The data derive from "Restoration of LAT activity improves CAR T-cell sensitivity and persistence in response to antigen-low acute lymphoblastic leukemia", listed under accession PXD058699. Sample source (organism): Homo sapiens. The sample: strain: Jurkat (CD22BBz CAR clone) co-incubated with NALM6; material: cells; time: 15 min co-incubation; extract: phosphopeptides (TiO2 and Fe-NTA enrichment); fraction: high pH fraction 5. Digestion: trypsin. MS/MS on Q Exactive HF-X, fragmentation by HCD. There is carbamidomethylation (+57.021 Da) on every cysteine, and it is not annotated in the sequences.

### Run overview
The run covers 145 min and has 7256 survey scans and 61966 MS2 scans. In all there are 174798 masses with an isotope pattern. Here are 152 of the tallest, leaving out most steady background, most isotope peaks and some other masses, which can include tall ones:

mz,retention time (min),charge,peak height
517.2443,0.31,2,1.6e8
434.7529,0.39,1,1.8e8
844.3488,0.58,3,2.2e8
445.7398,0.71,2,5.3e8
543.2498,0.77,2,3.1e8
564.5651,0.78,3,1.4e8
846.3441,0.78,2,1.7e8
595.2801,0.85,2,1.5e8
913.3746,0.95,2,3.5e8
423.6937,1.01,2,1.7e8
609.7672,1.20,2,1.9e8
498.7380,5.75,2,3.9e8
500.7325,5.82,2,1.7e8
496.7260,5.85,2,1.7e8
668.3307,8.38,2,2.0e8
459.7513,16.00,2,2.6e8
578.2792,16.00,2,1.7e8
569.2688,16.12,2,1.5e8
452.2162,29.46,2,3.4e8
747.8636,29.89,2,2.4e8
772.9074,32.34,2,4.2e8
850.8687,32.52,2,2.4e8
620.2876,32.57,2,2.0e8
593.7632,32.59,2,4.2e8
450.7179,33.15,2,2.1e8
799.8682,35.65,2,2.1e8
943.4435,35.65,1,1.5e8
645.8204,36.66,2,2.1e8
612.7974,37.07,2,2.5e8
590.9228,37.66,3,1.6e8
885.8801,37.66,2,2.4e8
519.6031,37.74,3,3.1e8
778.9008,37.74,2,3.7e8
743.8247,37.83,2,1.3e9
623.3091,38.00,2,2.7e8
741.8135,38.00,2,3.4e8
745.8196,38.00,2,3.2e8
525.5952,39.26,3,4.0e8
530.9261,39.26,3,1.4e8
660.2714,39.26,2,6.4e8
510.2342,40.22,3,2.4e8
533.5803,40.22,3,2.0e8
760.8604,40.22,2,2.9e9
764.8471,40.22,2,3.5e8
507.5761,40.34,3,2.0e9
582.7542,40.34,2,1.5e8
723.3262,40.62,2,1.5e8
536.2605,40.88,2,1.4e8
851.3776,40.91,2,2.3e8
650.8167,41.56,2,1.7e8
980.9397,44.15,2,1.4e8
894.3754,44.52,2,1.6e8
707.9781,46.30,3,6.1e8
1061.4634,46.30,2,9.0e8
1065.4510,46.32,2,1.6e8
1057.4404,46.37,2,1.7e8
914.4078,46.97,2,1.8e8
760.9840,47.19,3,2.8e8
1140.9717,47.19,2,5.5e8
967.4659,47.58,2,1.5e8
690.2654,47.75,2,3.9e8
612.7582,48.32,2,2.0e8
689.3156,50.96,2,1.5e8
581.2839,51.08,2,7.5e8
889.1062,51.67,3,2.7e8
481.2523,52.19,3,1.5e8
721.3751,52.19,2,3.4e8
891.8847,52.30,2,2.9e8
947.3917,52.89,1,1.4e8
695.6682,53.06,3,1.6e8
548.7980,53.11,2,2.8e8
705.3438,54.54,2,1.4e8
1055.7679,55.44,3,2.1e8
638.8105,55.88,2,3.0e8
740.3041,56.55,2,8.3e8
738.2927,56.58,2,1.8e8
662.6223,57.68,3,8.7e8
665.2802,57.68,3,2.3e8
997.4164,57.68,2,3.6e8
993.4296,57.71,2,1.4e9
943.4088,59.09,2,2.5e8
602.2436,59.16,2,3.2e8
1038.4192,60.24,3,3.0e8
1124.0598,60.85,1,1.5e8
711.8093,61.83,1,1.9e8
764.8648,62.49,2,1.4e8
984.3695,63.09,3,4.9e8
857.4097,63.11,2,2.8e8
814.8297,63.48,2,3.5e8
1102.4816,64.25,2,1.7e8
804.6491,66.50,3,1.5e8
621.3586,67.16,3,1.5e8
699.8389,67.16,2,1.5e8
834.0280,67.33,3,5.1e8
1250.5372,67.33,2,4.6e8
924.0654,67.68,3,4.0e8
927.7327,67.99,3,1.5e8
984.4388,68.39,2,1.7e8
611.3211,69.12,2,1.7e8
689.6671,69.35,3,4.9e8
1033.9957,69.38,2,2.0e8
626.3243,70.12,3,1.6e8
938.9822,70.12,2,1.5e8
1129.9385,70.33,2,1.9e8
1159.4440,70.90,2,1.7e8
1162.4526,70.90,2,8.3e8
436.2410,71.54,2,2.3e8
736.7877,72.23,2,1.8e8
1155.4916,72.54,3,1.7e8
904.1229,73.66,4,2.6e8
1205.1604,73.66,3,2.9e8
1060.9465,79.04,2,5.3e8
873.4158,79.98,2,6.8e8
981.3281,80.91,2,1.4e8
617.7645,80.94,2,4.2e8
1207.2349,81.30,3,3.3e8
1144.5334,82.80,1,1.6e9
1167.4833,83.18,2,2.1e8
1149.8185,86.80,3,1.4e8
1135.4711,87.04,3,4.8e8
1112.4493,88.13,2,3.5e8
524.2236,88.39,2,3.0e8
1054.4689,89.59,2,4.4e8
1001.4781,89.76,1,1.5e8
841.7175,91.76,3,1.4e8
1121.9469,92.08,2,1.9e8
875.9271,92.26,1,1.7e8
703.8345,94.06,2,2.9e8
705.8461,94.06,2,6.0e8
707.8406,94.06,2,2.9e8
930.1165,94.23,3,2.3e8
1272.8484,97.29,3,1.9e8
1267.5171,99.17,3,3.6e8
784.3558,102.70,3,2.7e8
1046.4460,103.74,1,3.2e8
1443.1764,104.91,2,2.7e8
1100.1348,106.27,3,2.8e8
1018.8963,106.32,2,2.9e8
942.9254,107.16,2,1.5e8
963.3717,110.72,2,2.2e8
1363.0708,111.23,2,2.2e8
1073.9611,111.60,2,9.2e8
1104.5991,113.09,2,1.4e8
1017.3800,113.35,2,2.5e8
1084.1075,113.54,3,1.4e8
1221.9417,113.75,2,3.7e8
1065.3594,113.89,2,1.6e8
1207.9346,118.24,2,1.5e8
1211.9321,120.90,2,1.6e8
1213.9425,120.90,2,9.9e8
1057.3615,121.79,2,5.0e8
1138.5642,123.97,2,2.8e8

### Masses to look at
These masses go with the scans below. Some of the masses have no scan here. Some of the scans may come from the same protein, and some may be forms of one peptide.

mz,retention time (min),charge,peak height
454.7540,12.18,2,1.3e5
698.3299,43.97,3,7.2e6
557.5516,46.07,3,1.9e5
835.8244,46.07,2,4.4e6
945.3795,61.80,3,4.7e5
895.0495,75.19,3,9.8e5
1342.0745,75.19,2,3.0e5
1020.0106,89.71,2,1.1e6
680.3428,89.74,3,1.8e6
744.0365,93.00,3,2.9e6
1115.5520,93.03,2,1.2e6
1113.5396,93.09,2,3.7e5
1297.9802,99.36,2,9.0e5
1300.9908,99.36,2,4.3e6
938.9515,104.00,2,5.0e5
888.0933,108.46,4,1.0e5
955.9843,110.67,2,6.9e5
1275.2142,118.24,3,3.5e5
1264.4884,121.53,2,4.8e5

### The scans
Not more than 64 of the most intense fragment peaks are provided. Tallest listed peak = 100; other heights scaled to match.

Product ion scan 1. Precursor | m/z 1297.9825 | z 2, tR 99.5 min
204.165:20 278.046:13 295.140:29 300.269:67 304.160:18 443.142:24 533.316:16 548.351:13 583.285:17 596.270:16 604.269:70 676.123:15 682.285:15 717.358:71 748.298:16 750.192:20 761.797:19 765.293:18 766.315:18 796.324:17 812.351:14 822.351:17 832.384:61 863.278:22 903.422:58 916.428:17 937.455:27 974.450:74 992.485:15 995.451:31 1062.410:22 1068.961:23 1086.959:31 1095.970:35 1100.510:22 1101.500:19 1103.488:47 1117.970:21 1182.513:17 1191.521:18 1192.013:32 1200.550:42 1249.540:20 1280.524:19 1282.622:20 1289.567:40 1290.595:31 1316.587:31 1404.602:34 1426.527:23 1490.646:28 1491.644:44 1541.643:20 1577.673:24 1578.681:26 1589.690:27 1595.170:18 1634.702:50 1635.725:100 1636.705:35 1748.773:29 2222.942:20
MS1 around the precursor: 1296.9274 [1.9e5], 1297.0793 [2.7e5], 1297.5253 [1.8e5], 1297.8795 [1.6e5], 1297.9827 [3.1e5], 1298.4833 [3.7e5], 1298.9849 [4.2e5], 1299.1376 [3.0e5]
First choice: S[Phospho]AS[Phospho]PDDDLGSSNWEAADLGNEER 0.99
Protein: Small acidic protein (SMAP, O00193)
Assignments:
y(2) 304.160
y(5) 604.269
y(6) 717.358
y(7) 832.384
y(8) 903.422
y(9) 974.450
y(10) 1103.488
y(11) 1289.567
y(13) 1490.646
y(14) 1577.673
y(15) 1634.702
y(20)-NH3^2+ 1086.959
b(7)-H3PO4 750.192
b(8)-H3PO4 863.278
internal PDDD 443.142
y(13) isotope 1491.644
y(14) isotope 1578.681

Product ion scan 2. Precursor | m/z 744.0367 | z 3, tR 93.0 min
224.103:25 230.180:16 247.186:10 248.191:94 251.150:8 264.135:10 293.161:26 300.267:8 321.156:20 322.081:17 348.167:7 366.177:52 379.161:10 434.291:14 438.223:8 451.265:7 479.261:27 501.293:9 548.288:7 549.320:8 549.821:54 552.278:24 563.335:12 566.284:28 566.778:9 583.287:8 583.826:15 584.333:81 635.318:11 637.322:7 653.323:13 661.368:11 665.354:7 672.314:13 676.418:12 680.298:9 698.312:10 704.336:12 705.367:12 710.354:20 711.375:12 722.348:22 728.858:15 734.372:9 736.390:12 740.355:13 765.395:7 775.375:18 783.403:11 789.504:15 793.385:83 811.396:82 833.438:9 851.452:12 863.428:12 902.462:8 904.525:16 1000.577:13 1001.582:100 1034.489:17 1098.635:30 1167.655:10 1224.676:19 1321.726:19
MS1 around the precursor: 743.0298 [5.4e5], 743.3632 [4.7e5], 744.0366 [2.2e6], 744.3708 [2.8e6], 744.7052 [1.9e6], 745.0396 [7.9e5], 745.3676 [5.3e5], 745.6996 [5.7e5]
First choice: IDHLSSSAPGS[Phospho]PPDLLESVPK[Label:2H(4)] 0.99
Protein: Roquin-1 (RC3H1, Q5TC82)
Assignments:
y(2) 248.191
y(4) 434.291
y(5) 563.335
y(6) 676.418
y(7) 789.504
y(8) 904.525
y(9) 1001.582
y(9)^2+ 501.293
y(10) 1098.635
y(10)^2+ 549.821
y(13)^2+ 710.354
b(3) 366.177
b(4) 479.261
b(6) 653.323
b(7) 740.355
b(8) 811.396
y(2)-H2O 230.180
y(11)-H3PO4 1167.655
y(11)-H3PO4^2+ 584.333
y(12)-H3PO4 1224.676
y(13)-H3PO4 1321.726
y(13)-H3PO4^2+ 661.368
b(3)-H2O 348.167
b(5)-H2O 548.288
b(6)-H2O 635.318
b(7)-H2O 722.348
b(8)-H2O 793.385
b(11)-H3PO4 1034.489
b(14)-H3PO4^2+ 672.314
b(15)-H3PO4^2+ 728.858
a(4) 451.265
a(8) 783.403
precursor-H3PO4^3+ 711.375
internal HL 251.150
internal PGS[Phospho] 322.081
internal PPDLLE 665.354

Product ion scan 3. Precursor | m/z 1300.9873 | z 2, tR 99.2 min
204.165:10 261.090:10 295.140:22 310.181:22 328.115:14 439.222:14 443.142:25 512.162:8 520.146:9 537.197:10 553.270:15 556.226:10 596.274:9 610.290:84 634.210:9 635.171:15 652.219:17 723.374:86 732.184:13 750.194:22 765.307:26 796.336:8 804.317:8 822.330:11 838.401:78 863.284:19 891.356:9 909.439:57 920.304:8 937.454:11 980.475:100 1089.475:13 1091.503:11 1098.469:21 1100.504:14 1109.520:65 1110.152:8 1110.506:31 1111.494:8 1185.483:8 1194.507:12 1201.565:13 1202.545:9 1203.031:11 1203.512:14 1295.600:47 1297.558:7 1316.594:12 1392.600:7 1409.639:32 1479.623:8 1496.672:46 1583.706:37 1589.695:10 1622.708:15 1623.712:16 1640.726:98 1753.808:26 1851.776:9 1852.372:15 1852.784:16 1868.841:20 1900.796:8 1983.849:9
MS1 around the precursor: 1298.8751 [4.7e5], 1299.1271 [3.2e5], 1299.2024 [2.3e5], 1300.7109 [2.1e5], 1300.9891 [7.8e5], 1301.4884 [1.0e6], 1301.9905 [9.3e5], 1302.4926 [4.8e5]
Relative to scan 1, the neutral mass is about 6.01 Da heavier. Shifted by that mass: that scan's y(5) to 610.290, y(6) to 723.374, y(7) to 838.401, y(8) to 909.439, y(9) to 980.475.
First choice: S[Phospho]AS[Phospho]PDDDLGSSNWEAADLGNEER[Label:13C(6)] 0.99
Protein: Small acidic protein (SMAP, O00193)
Assignments:
y(2) 310.181
y(3) 439.222
y(4) 553.270
y(5) 610.290
y(6) 723.374
y(7) 838.401
y(8) 909.439
y(9) 980.475
y(10) 1109.520
y(11) 1295.600
y(12) 1409.639
y(13) 1496.672
y(14) 1583.706
y(15) 1640.726
y(16) 1753.808
y(17) 1868.841
y(18) 1983.849
y(20)^2+ 1098.469
y(10)-H2O 1091.503
y(12)-NH3 1392.600
y(15)-H2O 1622.708
y(15)-NH3 1623.712
y(20)-H2O^2+ 1089.475
b(5)-H3PO4 520.146
b(6)-H3PO4 635.171
b(7)-H3PO4 750.194
b(8)-H3PO4 863.284
b(9)-H3PO4 920.304
internal PDD 328.115
internal PDDD 443.142
internal PDDDL 556.226

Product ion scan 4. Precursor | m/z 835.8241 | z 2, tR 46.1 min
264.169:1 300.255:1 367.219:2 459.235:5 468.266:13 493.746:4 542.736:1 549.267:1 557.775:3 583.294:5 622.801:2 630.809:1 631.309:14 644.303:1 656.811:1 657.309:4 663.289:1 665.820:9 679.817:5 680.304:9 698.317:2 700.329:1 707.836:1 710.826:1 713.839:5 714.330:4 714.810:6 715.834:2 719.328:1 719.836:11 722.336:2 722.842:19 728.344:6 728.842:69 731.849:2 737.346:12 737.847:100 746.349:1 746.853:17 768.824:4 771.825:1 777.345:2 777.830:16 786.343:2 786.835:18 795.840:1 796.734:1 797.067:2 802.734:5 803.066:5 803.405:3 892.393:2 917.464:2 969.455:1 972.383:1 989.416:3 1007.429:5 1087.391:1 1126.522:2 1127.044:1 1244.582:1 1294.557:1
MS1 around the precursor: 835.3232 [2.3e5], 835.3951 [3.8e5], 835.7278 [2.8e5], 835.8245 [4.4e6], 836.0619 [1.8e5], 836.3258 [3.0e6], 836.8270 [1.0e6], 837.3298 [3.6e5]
First choice: GSS[Phospho]FQS[Phospho]GR[Label:13C(6)]DDTWR[Label:13C(6)] 0.95
Protein: Exocyst complex component 2 (EXOC2, Q96KP1)
Assignments:
y(2) 367.219
y(3) 468.266
y(4) 583.294
y(5) 698.317
y(7) 917.464
y(7)^2+ 459.235
y(8)^2+ 542.736
y(10)^2+ 680.304
y(8)-H3PO4^2+ 493.746
y(9)-H3PO4^2+ 557.775
y(10)-H3PO4^2+ 631.309
y(11)-H3PO4^2+ 714.810
precursor-H3PO4^2+ 786.835

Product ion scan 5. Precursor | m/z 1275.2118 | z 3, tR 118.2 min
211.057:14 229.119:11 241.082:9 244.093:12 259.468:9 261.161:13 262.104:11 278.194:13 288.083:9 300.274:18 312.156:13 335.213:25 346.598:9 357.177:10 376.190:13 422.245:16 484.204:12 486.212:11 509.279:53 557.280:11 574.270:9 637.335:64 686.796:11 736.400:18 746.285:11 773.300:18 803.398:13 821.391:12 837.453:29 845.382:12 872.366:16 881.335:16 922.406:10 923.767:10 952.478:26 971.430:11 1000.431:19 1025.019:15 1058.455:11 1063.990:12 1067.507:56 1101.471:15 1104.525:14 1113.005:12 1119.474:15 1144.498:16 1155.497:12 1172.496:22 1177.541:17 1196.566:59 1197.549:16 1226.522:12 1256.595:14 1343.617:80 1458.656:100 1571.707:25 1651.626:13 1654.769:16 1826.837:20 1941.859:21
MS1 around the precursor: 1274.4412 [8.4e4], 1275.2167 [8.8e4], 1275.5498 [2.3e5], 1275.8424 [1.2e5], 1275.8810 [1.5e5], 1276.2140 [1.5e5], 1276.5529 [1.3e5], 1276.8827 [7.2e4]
First choice: LDQEGDDVQTAAEEVLADGDT[Phospho]LDFEDDTVQSSGPR[Label:13C(6)] 0.99
Protein: Leucine-rich repeat flightless-interacting protein 1 (LRRFIP1, Q32MZ4)
Assignments:
y(2) 278.194
y(3) 335.213
y(4) 422.245
y(5) 509.279
y(6) 637.335
y(7) 736.400
y(8) 837.453
y(9) 952.478
y(10) 1067.507
y(11) 1196.566
y(12) 1343.617
y(13) 1458.656
y(14) 1571.707
y(22)^2+ 1226.522
b(2) 229.119
b(3) 357.177
b(4) 486.212
b(7) 773.300
b(8) 872.366
b(9) 1000.431
b(10) 1101.471
b(11) 1172.496
y(2)-NH3 261.161
y(15)-H3PO4 1654.769
y(17)-H3PO4 1826.837
y(18)-H3PO4 1941.859
y(18)-H3PO4^2+ 971.430
y(21)-H3PO4^2+ 1113.005
y(22)-H3PO4^2+ 1177.541
b(11)-NH3 1155.497
internal DQ 244.093
internal GDD 288.083
internal LDF 376.190

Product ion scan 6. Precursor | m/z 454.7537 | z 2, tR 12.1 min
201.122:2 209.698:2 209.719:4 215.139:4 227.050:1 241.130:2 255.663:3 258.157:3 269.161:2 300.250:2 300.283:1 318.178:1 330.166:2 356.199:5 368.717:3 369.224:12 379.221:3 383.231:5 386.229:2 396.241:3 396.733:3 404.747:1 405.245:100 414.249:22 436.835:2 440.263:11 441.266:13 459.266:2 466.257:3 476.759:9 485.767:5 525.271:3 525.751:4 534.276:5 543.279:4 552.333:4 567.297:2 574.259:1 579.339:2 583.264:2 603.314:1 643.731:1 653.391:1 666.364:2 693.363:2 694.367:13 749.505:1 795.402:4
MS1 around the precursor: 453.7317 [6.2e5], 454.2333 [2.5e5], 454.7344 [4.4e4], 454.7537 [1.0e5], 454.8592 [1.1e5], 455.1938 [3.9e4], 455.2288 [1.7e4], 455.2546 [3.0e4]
First choice: TIDLSNNK[Label:2H(4)] 0.65
Protein: Leucine-rich repeat-containing protein 57 (LRRC57, Q8N9N7), if the peptide is right
Assignments:
y(3) 379.221
y(4) 466.257
y(5) 579.339
y(6) 694.367
b(2) 215.139
b(3) 330.166

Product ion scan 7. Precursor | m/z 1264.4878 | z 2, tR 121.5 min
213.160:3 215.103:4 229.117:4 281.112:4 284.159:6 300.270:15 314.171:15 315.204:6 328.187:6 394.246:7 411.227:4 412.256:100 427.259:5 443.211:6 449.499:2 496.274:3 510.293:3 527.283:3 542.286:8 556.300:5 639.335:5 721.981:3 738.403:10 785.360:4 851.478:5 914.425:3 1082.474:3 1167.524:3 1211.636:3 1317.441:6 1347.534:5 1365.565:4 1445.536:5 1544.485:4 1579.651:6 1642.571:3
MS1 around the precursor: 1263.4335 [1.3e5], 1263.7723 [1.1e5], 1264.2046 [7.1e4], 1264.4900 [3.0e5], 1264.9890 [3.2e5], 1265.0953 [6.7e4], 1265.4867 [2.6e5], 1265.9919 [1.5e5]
First choice: VDVIDLT[Phospho]IES[Phospho]SS[Phospho]DEEEDPPAK 0.25; alternatively VDVIDLT[Phospho]IES[Phospho]S[Phospho]SDEEEDPPAK 0.25; alternatively VDVIDLT[Phospho]IESS[Phospho]S[Phospho]DEEEDPPAK 0.25; alternatively VDVIDLTIES[Phospho]S[Phospho]S[Phospho]DEEEDPPAK 0.20
Protein: E3 SUMO-protein ligase PIAS2 (PIAS2, O75928)
Assignments for the first candidate:
y(3) 315.204
y(4) 412.256
y(5) 527.283
y(7) 785.360
b(2) 215.103
b(3) 314.171
b(4) 427.259
b(5) 542.286
y(4)-H2O 394.246
b(7)-H3PO4 738.403
internal VI 213.160
internal ID 229.117
internal DVI 328.187
internal DVID 443.211

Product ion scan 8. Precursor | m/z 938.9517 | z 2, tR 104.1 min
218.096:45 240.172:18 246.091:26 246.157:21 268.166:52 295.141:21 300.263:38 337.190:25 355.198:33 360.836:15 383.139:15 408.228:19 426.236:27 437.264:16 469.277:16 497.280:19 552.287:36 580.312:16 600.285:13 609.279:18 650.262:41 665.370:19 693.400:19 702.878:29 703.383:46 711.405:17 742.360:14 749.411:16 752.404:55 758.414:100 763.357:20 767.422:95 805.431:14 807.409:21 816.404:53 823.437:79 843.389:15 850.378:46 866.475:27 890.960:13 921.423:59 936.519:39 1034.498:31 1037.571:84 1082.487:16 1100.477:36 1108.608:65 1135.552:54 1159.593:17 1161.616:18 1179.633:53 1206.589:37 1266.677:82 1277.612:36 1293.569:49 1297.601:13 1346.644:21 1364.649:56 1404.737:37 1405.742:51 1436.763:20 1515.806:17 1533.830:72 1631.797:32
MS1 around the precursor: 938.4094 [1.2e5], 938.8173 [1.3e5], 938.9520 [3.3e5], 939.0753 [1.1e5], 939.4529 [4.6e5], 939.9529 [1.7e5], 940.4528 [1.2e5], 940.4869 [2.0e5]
First choice: NMPGLSAATLASLGGTS[Phospho]SR[Label:13C(6)] 0.55; alternatively NMPGLSAATLASLGGTSS[Phospho]R[Label:13C(6)] 0.20; alternatively NMPGLSAATLASLGGT[Phospho]SSR[Label:13C(6)] 0.20
Protein: Leucine-rich repeat flightless-interacting protein 1 (LRRFIP1, Q32MZ4)
Assignments for the first candidate:
y(2) 268.166
y(6) 650.262
y(7) 763.357
y(8) 850.378
y(9) 921.423
y(10) 1034.498
y(11) 1135.552
y(12) 1206.589
y(13) 1277.612
y(14) 1364.649
y(17) 1631.797
y(17)^2+ 816.404
b(2) 246.091
b(6) 600.285
b(8) 742.360
b(9) 843.389
y(3)-H3PO4 337.190
y(6)-H3PO4 552.287
y(7)-H3PO4 665.370
y(8)-H3PO4 752.404
y(9)-H3PO4 823.437
y(10)-H3PO4 936.519
y(11)-H3PO4 1037.571
y(12)-H3PO4 1108.608
y(13)-H3PO4 1179.633
y(14)-H3PO4 1266.677
y(14)-H2O 1346.644
y(16)-H3PO4 1436.763
y(17)-H3PO4 1533.830
y(17)-H3PO4^2+ 767.422
y(17)-H2O^2+ 807.409
b(4)-NH3 383.139
a(2) 218.096
internal PGLS 355.198
internal PGLSA 426.236

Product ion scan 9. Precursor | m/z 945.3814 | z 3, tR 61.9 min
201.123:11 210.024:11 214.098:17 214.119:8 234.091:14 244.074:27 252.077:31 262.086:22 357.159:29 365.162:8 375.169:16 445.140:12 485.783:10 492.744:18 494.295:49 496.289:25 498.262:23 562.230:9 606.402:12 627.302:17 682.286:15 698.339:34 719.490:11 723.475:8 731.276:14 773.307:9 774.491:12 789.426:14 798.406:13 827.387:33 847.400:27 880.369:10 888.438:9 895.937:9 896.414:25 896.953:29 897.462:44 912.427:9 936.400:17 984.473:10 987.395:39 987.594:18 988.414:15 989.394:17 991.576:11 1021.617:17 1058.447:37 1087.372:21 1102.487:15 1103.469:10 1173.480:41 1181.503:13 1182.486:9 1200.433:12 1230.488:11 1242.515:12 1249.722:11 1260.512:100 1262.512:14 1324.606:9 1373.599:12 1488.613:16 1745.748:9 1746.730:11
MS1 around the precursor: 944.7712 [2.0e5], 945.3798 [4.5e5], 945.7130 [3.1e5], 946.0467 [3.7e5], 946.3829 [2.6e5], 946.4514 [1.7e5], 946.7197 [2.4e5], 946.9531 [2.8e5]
First choice: CTLPEHES[Phospho]PSQDISDACEAESTER[Label:13C(6)] 0.95
Protein: Leucine-rich repeat flightless-interacting protein 1 (LRRFIP1, Q32MZ4)
Assignments:
y(4) 498.262
y(5) 627.302
y(6) 698.339
y(7) 827.387
y(9) 1058.447
y(10) 1173.480
y(11) 1260.512
y(12) 1373.599
y(13) 1488.613
y(21)^2+ 1230.488
b(2) 262.086
b(3) 375.169
b(12)^2+ 731.276
y(11)-H2O 1242.515
y(21)-H3PO4^2+ 1181.503
b(2)-H2O 244.074
b(3)-H2O 357.159
b(8)-H3PO4 936.400
b(10)-H2O 1200.433
b(12)-H3PO4^2+ 682.286
a(2) 234.091
internal IS 201.123

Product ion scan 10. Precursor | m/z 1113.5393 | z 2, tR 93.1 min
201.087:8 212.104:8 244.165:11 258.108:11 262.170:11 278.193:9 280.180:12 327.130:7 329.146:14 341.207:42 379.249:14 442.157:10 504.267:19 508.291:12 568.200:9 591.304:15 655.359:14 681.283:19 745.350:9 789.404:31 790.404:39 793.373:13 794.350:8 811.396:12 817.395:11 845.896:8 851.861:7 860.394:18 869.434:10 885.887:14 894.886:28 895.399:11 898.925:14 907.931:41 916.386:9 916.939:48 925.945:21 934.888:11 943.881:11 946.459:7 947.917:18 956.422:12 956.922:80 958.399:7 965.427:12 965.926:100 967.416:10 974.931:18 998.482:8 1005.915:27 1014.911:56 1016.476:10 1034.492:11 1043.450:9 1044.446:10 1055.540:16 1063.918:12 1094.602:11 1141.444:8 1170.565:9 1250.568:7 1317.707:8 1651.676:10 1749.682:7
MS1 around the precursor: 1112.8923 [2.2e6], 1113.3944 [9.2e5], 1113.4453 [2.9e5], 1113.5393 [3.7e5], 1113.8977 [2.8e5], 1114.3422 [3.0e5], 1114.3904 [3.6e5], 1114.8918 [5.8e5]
Against scan 2, the neutral mass is about 4.02 Da lighter. The peaks in common include scan 2's b(8). Shifted by that mass: scan 2's y(2) to 244.165, y(10) to 1094.602.
First choice: IDHLSSSAPGS[Phospho]PPDLLESVPK 0.50; alternatively IDHLSSSAPGSPPDLLES[Phospho]VPK 0.05
Protein: Roquin-1 (RC3H1, Q5TC82), if the peptide is right
Assignments for the first candidate:
y(2) 244.165
y(10) 1094.602
b(8) 811.396
b(17)^2+ 898.925
y(6)-NH3 655.359
y(13)-H3PO4 1317.707
b(8)-H2O 793.373
b(11)-H3PO4 1034.492

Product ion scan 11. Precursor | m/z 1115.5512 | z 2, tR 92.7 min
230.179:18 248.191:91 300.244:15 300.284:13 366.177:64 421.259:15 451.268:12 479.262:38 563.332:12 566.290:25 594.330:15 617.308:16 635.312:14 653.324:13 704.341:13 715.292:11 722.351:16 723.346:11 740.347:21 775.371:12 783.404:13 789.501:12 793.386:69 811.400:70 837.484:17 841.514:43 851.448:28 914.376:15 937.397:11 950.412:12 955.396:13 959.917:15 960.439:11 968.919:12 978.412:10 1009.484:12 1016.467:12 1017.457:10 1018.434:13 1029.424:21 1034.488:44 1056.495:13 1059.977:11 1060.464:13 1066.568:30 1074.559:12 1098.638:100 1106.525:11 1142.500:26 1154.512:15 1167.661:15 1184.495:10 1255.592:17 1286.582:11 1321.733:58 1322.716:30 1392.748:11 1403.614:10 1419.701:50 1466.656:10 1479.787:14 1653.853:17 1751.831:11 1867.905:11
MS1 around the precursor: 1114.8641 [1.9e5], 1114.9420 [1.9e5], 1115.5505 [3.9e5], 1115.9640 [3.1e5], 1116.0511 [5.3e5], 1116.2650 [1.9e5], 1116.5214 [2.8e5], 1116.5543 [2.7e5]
The same neutral mass as scan 2, in a different charge state and at about the same time. Shared peaks include scan 2's b(4), b(6), b(7), b(8), y(2), y(5), y(7) and y(10).
First choice: IDHLSSSAPGS[Phospho]PPDLLESVPK[Label:2H(4)] 0.99
Protein: Roquin-1 (RC3H1, Q5TC82)
Assignments:
y(2) 248.191
y(5) 563.332
y(7) 789.501
y(10) 1098.638
y(13) 1419.701
y(17) 1751.831
b(3) 366.177
b(4) 479.262
b(5) 566.290
b(6) 653.324
b(7) 740.347
b(8) 811.400
y(2)-H2O 230.179
y(11)-H3PO4 1167.661
y(13)-H3PO4 1321.733
y(14)-H3PO4 1392.748
y(15)-H3PO4 1479.787
y(17)-H3PO4 1653.853
b(6)-H2O 635.312
b(7)-H2O 722.351
b(8)-H2O 793.386
b(11)-H3PO4 1034.488
a(4) 451.268
precursor-H3PO4^2+ 1066.568
precursor-H2O^2+ 1106.525

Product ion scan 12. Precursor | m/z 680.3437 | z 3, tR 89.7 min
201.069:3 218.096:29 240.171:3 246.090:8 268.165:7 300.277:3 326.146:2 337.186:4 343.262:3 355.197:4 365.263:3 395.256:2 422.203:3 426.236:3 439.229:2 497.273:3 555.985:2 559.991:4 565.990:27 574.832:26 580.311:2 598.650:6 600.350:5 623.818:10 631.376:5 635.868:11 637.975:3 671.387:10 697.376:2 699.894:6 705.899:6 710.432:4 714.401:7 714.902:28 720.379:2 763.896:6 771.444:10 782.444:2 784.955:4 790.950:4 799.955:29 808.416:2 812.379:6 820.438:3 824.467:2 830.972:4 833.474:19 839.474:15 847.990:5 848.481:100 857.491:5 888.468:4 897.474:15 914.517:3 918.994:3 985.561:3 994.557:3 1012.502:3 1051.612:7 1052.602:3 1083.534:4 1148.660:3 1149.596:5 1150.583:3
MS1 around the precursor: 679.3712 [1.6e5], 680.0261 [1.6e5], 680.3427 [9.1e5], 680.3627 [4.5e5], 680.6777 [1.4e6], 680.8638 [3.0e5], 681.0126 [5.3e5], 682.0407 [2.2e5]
First choice: NMPGLSAATLASLGGTSS[Phospho]R[Label:13C(6)]R[Label:13C(6)] 0.40; alternatively NMPGLSAATLASLGGTS[Phospho]SR[Label:13C(6)]R[Label:13C(6)] 0.35; alternatively NMPGLSAATLASLGGT[Phospho]SSR[Label:13C(6)]R[Label:13C(6)] 0.20
Protein: Leucine-rich repeat flightless-interacting protein 1 (LRRFIP1, Q32MZ4)
Assignments for the first candidate:
y(2) 343.262
y(7) 812.379
y(9) 1012.502
y(10) 1083.534
y(14)^2+ 720.379
y(15)^2+ 763.896
y(16)^2+ 820.438
y(18)^2+ 897.474
y(18)^3+ 598.650
b(2) 246.090
y(7)-H3PO4 714.401
y(9)-H3PO4 914.517
y(10)-H3PO4 985.561
y(13)-H3PO4^2+ 635.868
y(14)-H3PO4^2+ 671.387
y(15)-H3PO4^2+ 714.902
y(16)-H3PO4^2+ 771.444
y(17)-H3PO4^2+ 799.955
y(18)-H3PO4^2+ 848.481
y(18)-H2O^2+ 888.468
a(2) 218.096
internal PGL 268.165
internal PGLS 355.197
internal PGLSA 426.236
internal PGLSAA 497.273

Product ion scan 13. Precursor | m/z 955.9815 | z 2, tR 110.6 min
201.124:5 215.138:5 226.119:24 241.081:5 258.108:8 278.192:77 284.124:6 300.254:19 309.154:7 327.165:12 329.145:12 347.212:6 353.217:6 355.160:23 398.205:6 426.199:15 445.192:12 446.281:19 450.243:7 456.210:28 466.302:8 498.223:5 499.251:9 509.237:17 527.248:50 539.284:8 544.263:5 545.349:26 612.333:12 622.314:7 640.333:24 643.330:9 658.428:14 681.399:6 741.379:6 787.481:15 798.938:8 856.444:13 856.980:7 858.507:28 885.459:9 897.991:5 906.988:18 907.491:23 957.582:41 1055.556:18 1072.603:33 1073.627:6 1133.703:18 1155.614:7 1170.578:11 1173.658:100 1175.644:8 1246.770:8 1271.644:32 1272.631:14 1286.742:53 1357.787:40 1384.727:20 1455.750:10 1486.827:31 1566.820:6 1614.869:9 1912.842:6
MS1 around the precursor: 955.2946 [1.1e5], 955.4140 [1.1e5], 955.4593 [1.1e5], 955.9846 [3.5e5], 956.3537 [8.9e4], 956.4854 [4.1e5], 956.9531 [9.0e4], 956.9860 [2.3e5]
First choice: TPQEAITDGLEIVVS[Phospho]PR[Label:13C(6)] 0.99
Protein: E3 ubiquitin-protein ligase RING2 (RNF2, Q99496)
Assignments:
y(2) 278.192
y(3) 445.192
y(4) 544.263
y(5) 643.330
y(7) 885.459
y(9) 1055.556
y(10) 1170.578
y(11) 1271.644
y(12) 1384.727
y(13) 1455.750
b(3) 327.165
b(4) 456.210
b(5) 527.248
b(6) 640.333
b(7) 741.379
y(3)-H3PO4 347.212
y(4)-H3PO4 446.281
y(5)-H3PO4 545.349
y(6)-H3PO4 658.428
y(7)-H3PO4 787.481
y(9)-H3PO4 957.582
y(10)-H3PO4 1072.603
y(11)-H3PO4 1173.658
y(12)-H3PO4 1286.742
y(13)-H3PO4 1357.787
y(14)-H3PO4 1486.827
y(15)-H3PO4 1614.869
b(3)-H2O 309.154
b(5)-H2O 509.237
b(6)-H2O 622.314
a(5) 499.251
a(6) 612.333
precursor-H3PO4^2+ 906.988
internal IT 215.138
internal PQ 226.119
internal QE 258.108
internal QEA 329.145
internal PQE 355.160
internal PQEA 426.199
internal PQEAI 539.284
precursor-H3PO4^2+ isotope 907.491

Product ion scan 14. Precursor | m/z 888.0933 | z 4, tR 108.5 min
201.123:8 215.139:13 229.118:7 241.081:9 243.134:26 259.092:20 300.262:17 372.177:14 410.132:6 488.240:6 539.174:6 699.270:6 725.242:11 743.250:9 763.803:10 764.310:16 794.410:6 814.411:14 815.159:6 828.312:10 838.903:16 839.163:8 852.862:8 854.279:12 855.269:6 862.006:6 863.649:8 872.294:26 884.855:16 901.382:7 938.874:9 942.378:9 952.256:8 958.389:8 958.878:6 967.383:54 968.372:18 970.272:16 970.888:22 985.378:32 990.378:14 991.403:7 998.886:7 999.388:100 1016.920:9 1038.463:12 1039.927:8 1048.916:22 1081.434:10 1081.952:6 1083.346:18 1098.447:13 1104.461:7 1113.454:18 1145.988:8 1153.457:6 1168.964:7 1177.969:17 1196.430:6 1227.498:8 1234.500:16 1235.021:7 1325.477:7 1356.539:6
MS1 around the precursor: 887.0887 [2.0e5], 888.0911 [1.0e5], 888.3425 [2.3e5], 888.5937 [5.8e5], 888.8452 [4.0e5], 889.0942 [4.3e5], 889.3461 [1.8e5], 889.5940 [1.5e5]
First choice: no reliable match

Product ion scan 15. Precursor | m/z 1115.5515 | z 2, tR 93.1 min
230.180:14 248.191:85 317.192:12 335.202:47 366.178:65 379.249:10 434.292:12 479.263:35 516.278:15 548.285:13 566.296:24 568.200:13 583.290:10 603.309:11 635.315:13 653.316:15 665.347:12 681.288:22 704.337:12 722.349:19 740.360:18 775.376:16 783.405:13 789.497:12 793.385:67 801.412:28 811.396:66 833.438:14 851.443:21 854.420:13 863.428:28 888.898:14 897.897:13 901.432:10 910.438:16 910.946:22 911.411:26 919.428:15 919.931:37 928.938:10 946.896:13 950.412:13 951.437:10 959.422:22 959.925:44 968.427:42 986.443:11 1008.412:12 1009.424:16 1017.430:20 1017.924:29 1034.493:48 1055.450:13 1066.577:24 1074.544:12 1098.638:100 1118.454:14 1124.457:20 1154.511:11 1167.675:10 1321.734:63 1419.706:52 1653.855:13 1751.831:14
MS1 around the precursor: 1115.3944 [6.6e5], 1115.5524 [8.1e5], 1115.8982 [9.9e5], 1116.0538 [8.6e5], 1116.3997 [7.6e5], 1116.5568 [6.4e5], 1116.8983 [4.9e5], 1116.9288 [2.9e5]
Same neutral mass as scan 2, in a different charge state and at about the same time. The peaks in common include scan 2's b(3), b(4), b(7), b(8), y(2), y(4), y(7) and y(10).
First choice: IDHLSSSAPGS[Phospho]PPDLLESVPK[Label:2H(4)] 0.99
Protein: Roquin-1 (RC3H1, Q5TC82)
Assignments:
y(2) 248.191
y(4) 434.292
y(7) 789.497
y(10) 1098.638
y(13) 1419.706
y(17) 1751.831
b(3) 366.178
b(4) 479.263
b(5) 566.296
b(7) 740.360
b(8) 811.396
y(2)-H2O 230.180
y(13)-H3PO4 1321.734
y(17)-H3PO4 1653.855
b(5)-H2O 548.285
b(6)-H2O 635.315
b(7)-H2O 722.349
b(8)-H2O 793.385
b(11)-H3PO4 1034.493
a(8) 783.405
precursor-H3PO4^2+ 1066.577
internal PPDLLE 665.347

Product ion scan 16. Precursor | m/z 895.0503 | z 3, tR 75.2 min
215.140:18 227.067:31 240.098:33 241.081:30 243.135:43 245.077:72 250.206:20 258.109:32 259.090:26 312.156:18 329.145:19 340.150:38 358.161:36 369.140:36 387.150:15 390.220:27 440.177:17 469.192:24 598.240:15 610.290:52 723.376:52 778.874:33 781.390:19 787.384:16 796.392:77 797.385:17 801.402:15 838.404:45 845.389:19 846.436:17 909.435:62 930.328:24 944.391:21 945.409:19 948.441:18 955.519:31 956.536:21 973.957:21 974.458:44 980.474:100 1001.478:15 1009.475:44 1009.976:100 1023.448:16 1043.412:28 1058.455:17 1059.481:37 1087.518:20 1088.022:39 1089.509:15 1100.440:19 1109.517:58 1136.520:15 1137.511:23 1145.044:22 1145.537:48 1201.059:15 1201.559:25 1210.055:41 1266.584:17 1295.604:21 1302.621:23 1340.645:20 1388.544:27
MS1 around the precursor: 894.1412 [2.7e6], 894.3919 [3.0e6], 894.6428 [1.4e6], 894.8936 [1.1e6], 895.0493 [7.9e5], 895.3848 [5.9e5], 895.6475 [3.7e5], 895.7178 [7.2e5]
Against scan 3, this peptide measures about 82.17 Da heavier. The peaks in common include scan 3's y(5), y(6), y(7), y(8), y(9), y(10) and y(11).
First choice: R[Label:13C(6)]SAS[Phospho]PDDDLGSSNWEAADLGNEER[Label:13C(6)] 0.85; alternatively R[Label:13C(6)]S[Phospho]ASPDDDLGSSNWEAADLGNEER[Label:13C(6)] 0.15
Protein: Small acidic protein (SMAP, O00193)
Assignments for the first candidate:
y(5) 610.290
y(6) 723.376
y(7) 838.404
y(8) 909.435
y(9) 980.474
y(10) 1109.517
y(11) 1295.604
b(8) 930.328
b(9) 1043.412
b(10) 1100.440
b(13) 1388.544
b(4)-H3PO4 390.220
b(11)-H3PO4 1089.509
internal AAD 258.109
internal EAAD 387.150

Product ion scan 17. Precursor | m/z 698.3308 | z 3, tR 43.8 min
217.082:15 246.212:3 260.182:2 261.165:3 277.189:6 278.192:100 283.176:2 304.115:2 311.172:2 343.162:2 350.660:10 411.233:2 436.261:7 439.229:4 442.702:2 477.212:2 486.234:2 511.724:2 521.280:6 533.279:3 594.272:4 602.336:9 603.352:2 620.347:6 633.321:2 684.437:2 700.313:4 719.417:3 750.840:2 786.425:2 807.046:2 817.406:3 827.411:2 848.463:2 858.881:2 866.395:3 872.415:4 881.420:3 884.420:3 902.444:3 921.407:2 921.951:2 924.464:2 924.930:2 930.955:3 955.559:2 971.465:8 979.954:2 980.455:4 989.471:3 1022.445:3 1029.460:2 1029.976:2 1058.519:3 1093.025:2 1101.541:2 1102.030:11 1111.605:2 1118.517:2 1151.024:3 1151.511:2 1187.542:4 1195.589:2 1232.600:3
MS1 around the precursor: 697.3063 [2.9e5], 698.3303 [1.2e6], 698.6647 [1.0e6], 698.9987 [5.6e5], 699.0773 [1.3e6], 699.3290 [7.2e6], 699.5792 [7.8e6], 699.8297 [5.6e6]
First choice: no reliable match

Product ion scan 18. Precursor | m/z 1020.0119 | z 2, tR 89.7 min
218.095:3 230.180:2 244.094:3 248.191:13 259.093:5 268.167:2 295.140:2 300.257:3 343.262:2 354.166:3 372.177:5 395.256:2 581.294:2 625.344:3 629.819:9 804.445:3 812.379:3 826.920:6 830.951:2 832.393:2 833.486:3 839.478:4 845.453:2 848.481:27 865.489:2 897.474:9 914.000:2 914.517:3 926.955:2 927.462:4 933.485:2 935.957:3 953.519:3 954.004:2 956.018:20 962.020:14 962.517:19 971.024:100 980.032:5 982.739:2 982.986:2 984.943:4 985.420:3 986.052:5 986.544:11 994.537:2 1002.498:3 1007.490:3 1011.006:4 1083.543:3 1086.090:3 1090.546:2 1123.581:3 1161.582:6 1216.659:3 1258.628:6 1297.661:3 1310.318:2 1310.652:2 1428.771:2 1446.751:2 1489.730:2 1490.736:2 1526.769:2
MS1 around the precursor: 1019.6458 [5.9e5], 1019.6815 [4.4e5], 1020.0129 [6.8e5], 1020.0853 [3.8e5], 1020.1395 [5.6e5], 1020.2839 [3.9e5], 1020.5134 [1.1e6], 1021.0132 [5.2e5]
First choice: NMPGLSAATLASLGGTSS[Phospho]R[Label:13C(6)]R[Label:13C(6)] 0.35; alternatively NMPGLSAATLASLGGTS[Phospho]SR[Label:13C(6)]R[Label:13C(6)] 0.25; alternatively NMPGLSAATLASLGGT[Phospho]SSR[Label:13C(6)]R[Label:13C(6)] 0.15
Protein: Leucine-rich repeat flightless-interacting protein 1 (LRRFIP1, Q32MZ4), if the peptide is right
Assignments for the first candidate:
y(2) 343.262
y(7) 812.379
y(10) 1083.543
y(12) 1297.661
y(15) 1526.769
y(18)^2+ 897.474
y(9)-H3PO4 914.517
y(15)-H3PO4 1428.771
y(18)-H3PO4^2+ 848.481
y(19)-H3PO4^2+ 914.000
a(2) 218.095
precursor-H3PO4^2+ 971.024
precursor-H2O^2+ 1011.006
internal PGL 268.167

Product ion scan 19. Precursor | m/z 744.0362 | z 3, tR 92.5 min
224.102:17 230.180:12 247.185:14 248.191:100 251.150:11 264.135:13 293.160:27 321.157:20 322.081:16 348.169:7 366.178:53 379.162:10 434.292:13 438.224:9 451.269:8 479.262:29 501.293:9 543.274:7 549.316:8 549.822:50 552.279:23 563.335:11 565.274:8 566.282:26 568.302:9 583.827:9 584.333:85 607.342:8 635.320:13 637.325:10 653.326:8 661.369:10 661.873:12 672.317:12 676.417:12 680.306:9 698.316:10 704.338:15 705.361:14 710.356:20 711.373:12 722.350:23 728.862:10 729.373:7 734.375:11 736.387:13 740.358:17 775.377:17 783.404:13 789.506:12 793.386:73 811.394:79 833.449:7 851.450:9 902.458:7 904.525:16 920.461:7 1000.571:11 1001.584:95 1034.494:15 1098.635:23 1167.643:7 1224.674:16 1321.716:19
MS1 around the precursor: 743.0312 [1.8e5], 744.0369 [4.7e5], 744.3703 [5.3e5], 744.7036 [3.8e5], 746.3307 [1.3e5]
Same neutral mass as scan 11, in a different charge state and at about the same time. The peaks in common include scan 11's b(4), b(6), b(7), b(8), y(2), y(5), y(7) and y(10).
First choice: IDHLSSSAPGS[Phospho]PPDLLESVPK[Label:2H(4)] 0.99
Protein: Roquin-1 (RC3H1, Q5TC82)
Assignments:
y(2) 248.191
y(4) 434.292
y(5) 563.335
y(6) 676.417
y(7) 789.506
y(8) 904.525
y(9) 1001.584
y(9)^2+ 501.293
y(10) 1098.635
y(10)^2+ 549.822
y(13)^2+ 710.356
b(3) 366.178
b(4) 479.262
b(6) 653.326
b(7) 740.358
b(8) 811.394
y(2)-H2O 230.180
y(11)-H3PO4^2+ 584.333
y(12)-H3PO4 1224.674
y(13)-H3PO4^2+ 661.369
b(3)-H2O 348.169
b(6)-H2O 635.320
b(7)-H2O 722.350
b(8)-H2O 793.386
b(11)-H3PO4 1034.494
b(12)-H3PO4^2+ 566.282
b(14)-H3PO4^2+ 672.317
b(15)-H3PO4^2+ 728.862
a(4) 451.269
a(8) 783.404
precursor-H3PO4^3+ 711.373
internal HL 251.150
internal PGS[Phospho] 322.081
internal PDLLE 568.302
y(13)-H3PO4^2+ isotope 661.873

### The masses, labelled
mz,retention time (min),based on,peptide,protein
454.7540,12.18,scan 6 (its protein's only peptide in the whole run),TIDLSNNK[Label:2H(4)] (uncertain),"LRRC57, if the peptide is right (rests on one peptide)"
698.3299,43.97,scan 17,unknown,-
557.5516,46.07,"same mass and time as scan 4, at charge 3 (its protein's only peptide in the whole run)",GSS[Phospho]FQS[Phospho]GR[Label:13C(6)]DDTWR[Label:13C(6)],EXOC2 (rests on one peptide)
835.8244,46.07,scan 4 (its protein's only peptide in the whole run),GSS[Phospho]FQS[Phospho]GR[Label:13C(6)]DDTWR[Label:13C(6)],EXOC2 (rests on one peptide)
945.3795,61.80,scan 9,CTLPEHES[Phospho]PSQDISDACEAESTER[Label:13C(6)],LRRFIP1
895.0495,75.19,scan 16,R[Label:13C(6)]SAS[Phospho]PDDDLGSSNWEAADLGNEER[Label:13C(6)] (site uncertain),SMAP
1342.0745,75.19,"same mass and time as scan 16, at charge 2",R[Label:13C(6)]SAS[Phospho]PDDDLGSSNWEAADLGNEER[Label:13C(6)] (site uncertain),SMAP
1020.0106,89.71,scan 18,NMPGLSAATLASLGGTSS[Phospho]R[Label:13C(6)]R[Label:13C(6)] (only a guess),"LRRFIP1, if the peptide is right"
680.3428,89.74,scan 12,NMPGLSAATLASLGGTSS[Phospho]R[Label:13C(6)]R[Label:13C(6)] (site uncertain),LRRFIP1
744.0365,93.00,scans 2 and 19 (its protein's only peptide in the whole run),IDHLSSSAPGS[Phospho]PPDLLESVPK[Label:2H(4)],RC3H1 (rests on one peptide)
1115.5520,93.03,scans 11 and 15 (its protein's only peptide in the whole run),IDHLSSSAPGS[Phospho]PPDLLESVPK[Label:2H(4)],RC3H1 (rests on one peptide)
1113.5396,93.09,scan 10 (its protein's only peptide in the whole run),IDHLSSSAPGS[Phospho]PPDLLESVPK (uncertain),"RC3H1, if the peptide is right (rests on one peptide)"
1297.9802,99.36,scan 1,S[Phospho]AS[Phospho]PDDDLGSSNWEAADLGNEER,SMAP
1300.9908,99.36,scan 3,S[Phospho]AS[Phospho]PDDDLGSSNWEAADLGNEER[Label:13C(6)],SMAP
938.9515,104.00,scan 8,NMPGLSAATLASLGGTS[Phospho]SR[Label:13C(6)] (site uncertain),LRRFIP1
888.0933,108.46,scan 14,unknown,-
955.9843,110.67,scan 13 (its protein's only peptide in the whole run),TPQEAITDGLEIVVS[Phospho]PR[Label:13C(6)],RNF2 (rests on one peptide)
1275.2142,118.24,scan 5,LDQEGDDVQTAAEEVLADGDT[Phospho]LDFEDDTVQSSGPR[Label:13C(6)],LRRFIP1
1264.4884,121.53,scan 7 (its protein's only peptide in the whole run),VDVIDLT[Phospho]IES[Phospho]SS[Phospho]DEEEDPPAK (site uncertain),PIAS2 (rests on one peptide)

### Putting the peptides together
- Scans 1, 3 and 16: 2 peptides of Small acidic protein (SMAP, O00193). These scans cover residues 14-37 of its 183 residues.
- Scans 5, 8, 9 and 12: 4 peptides of Leucine-rich repeat flightless-interacting protein 1 (LRRFIP1, Q32MZ4). These scans cover residues 99-118, 656-690 and 726-749 of its 808 residues. Scan 18 may belong here too.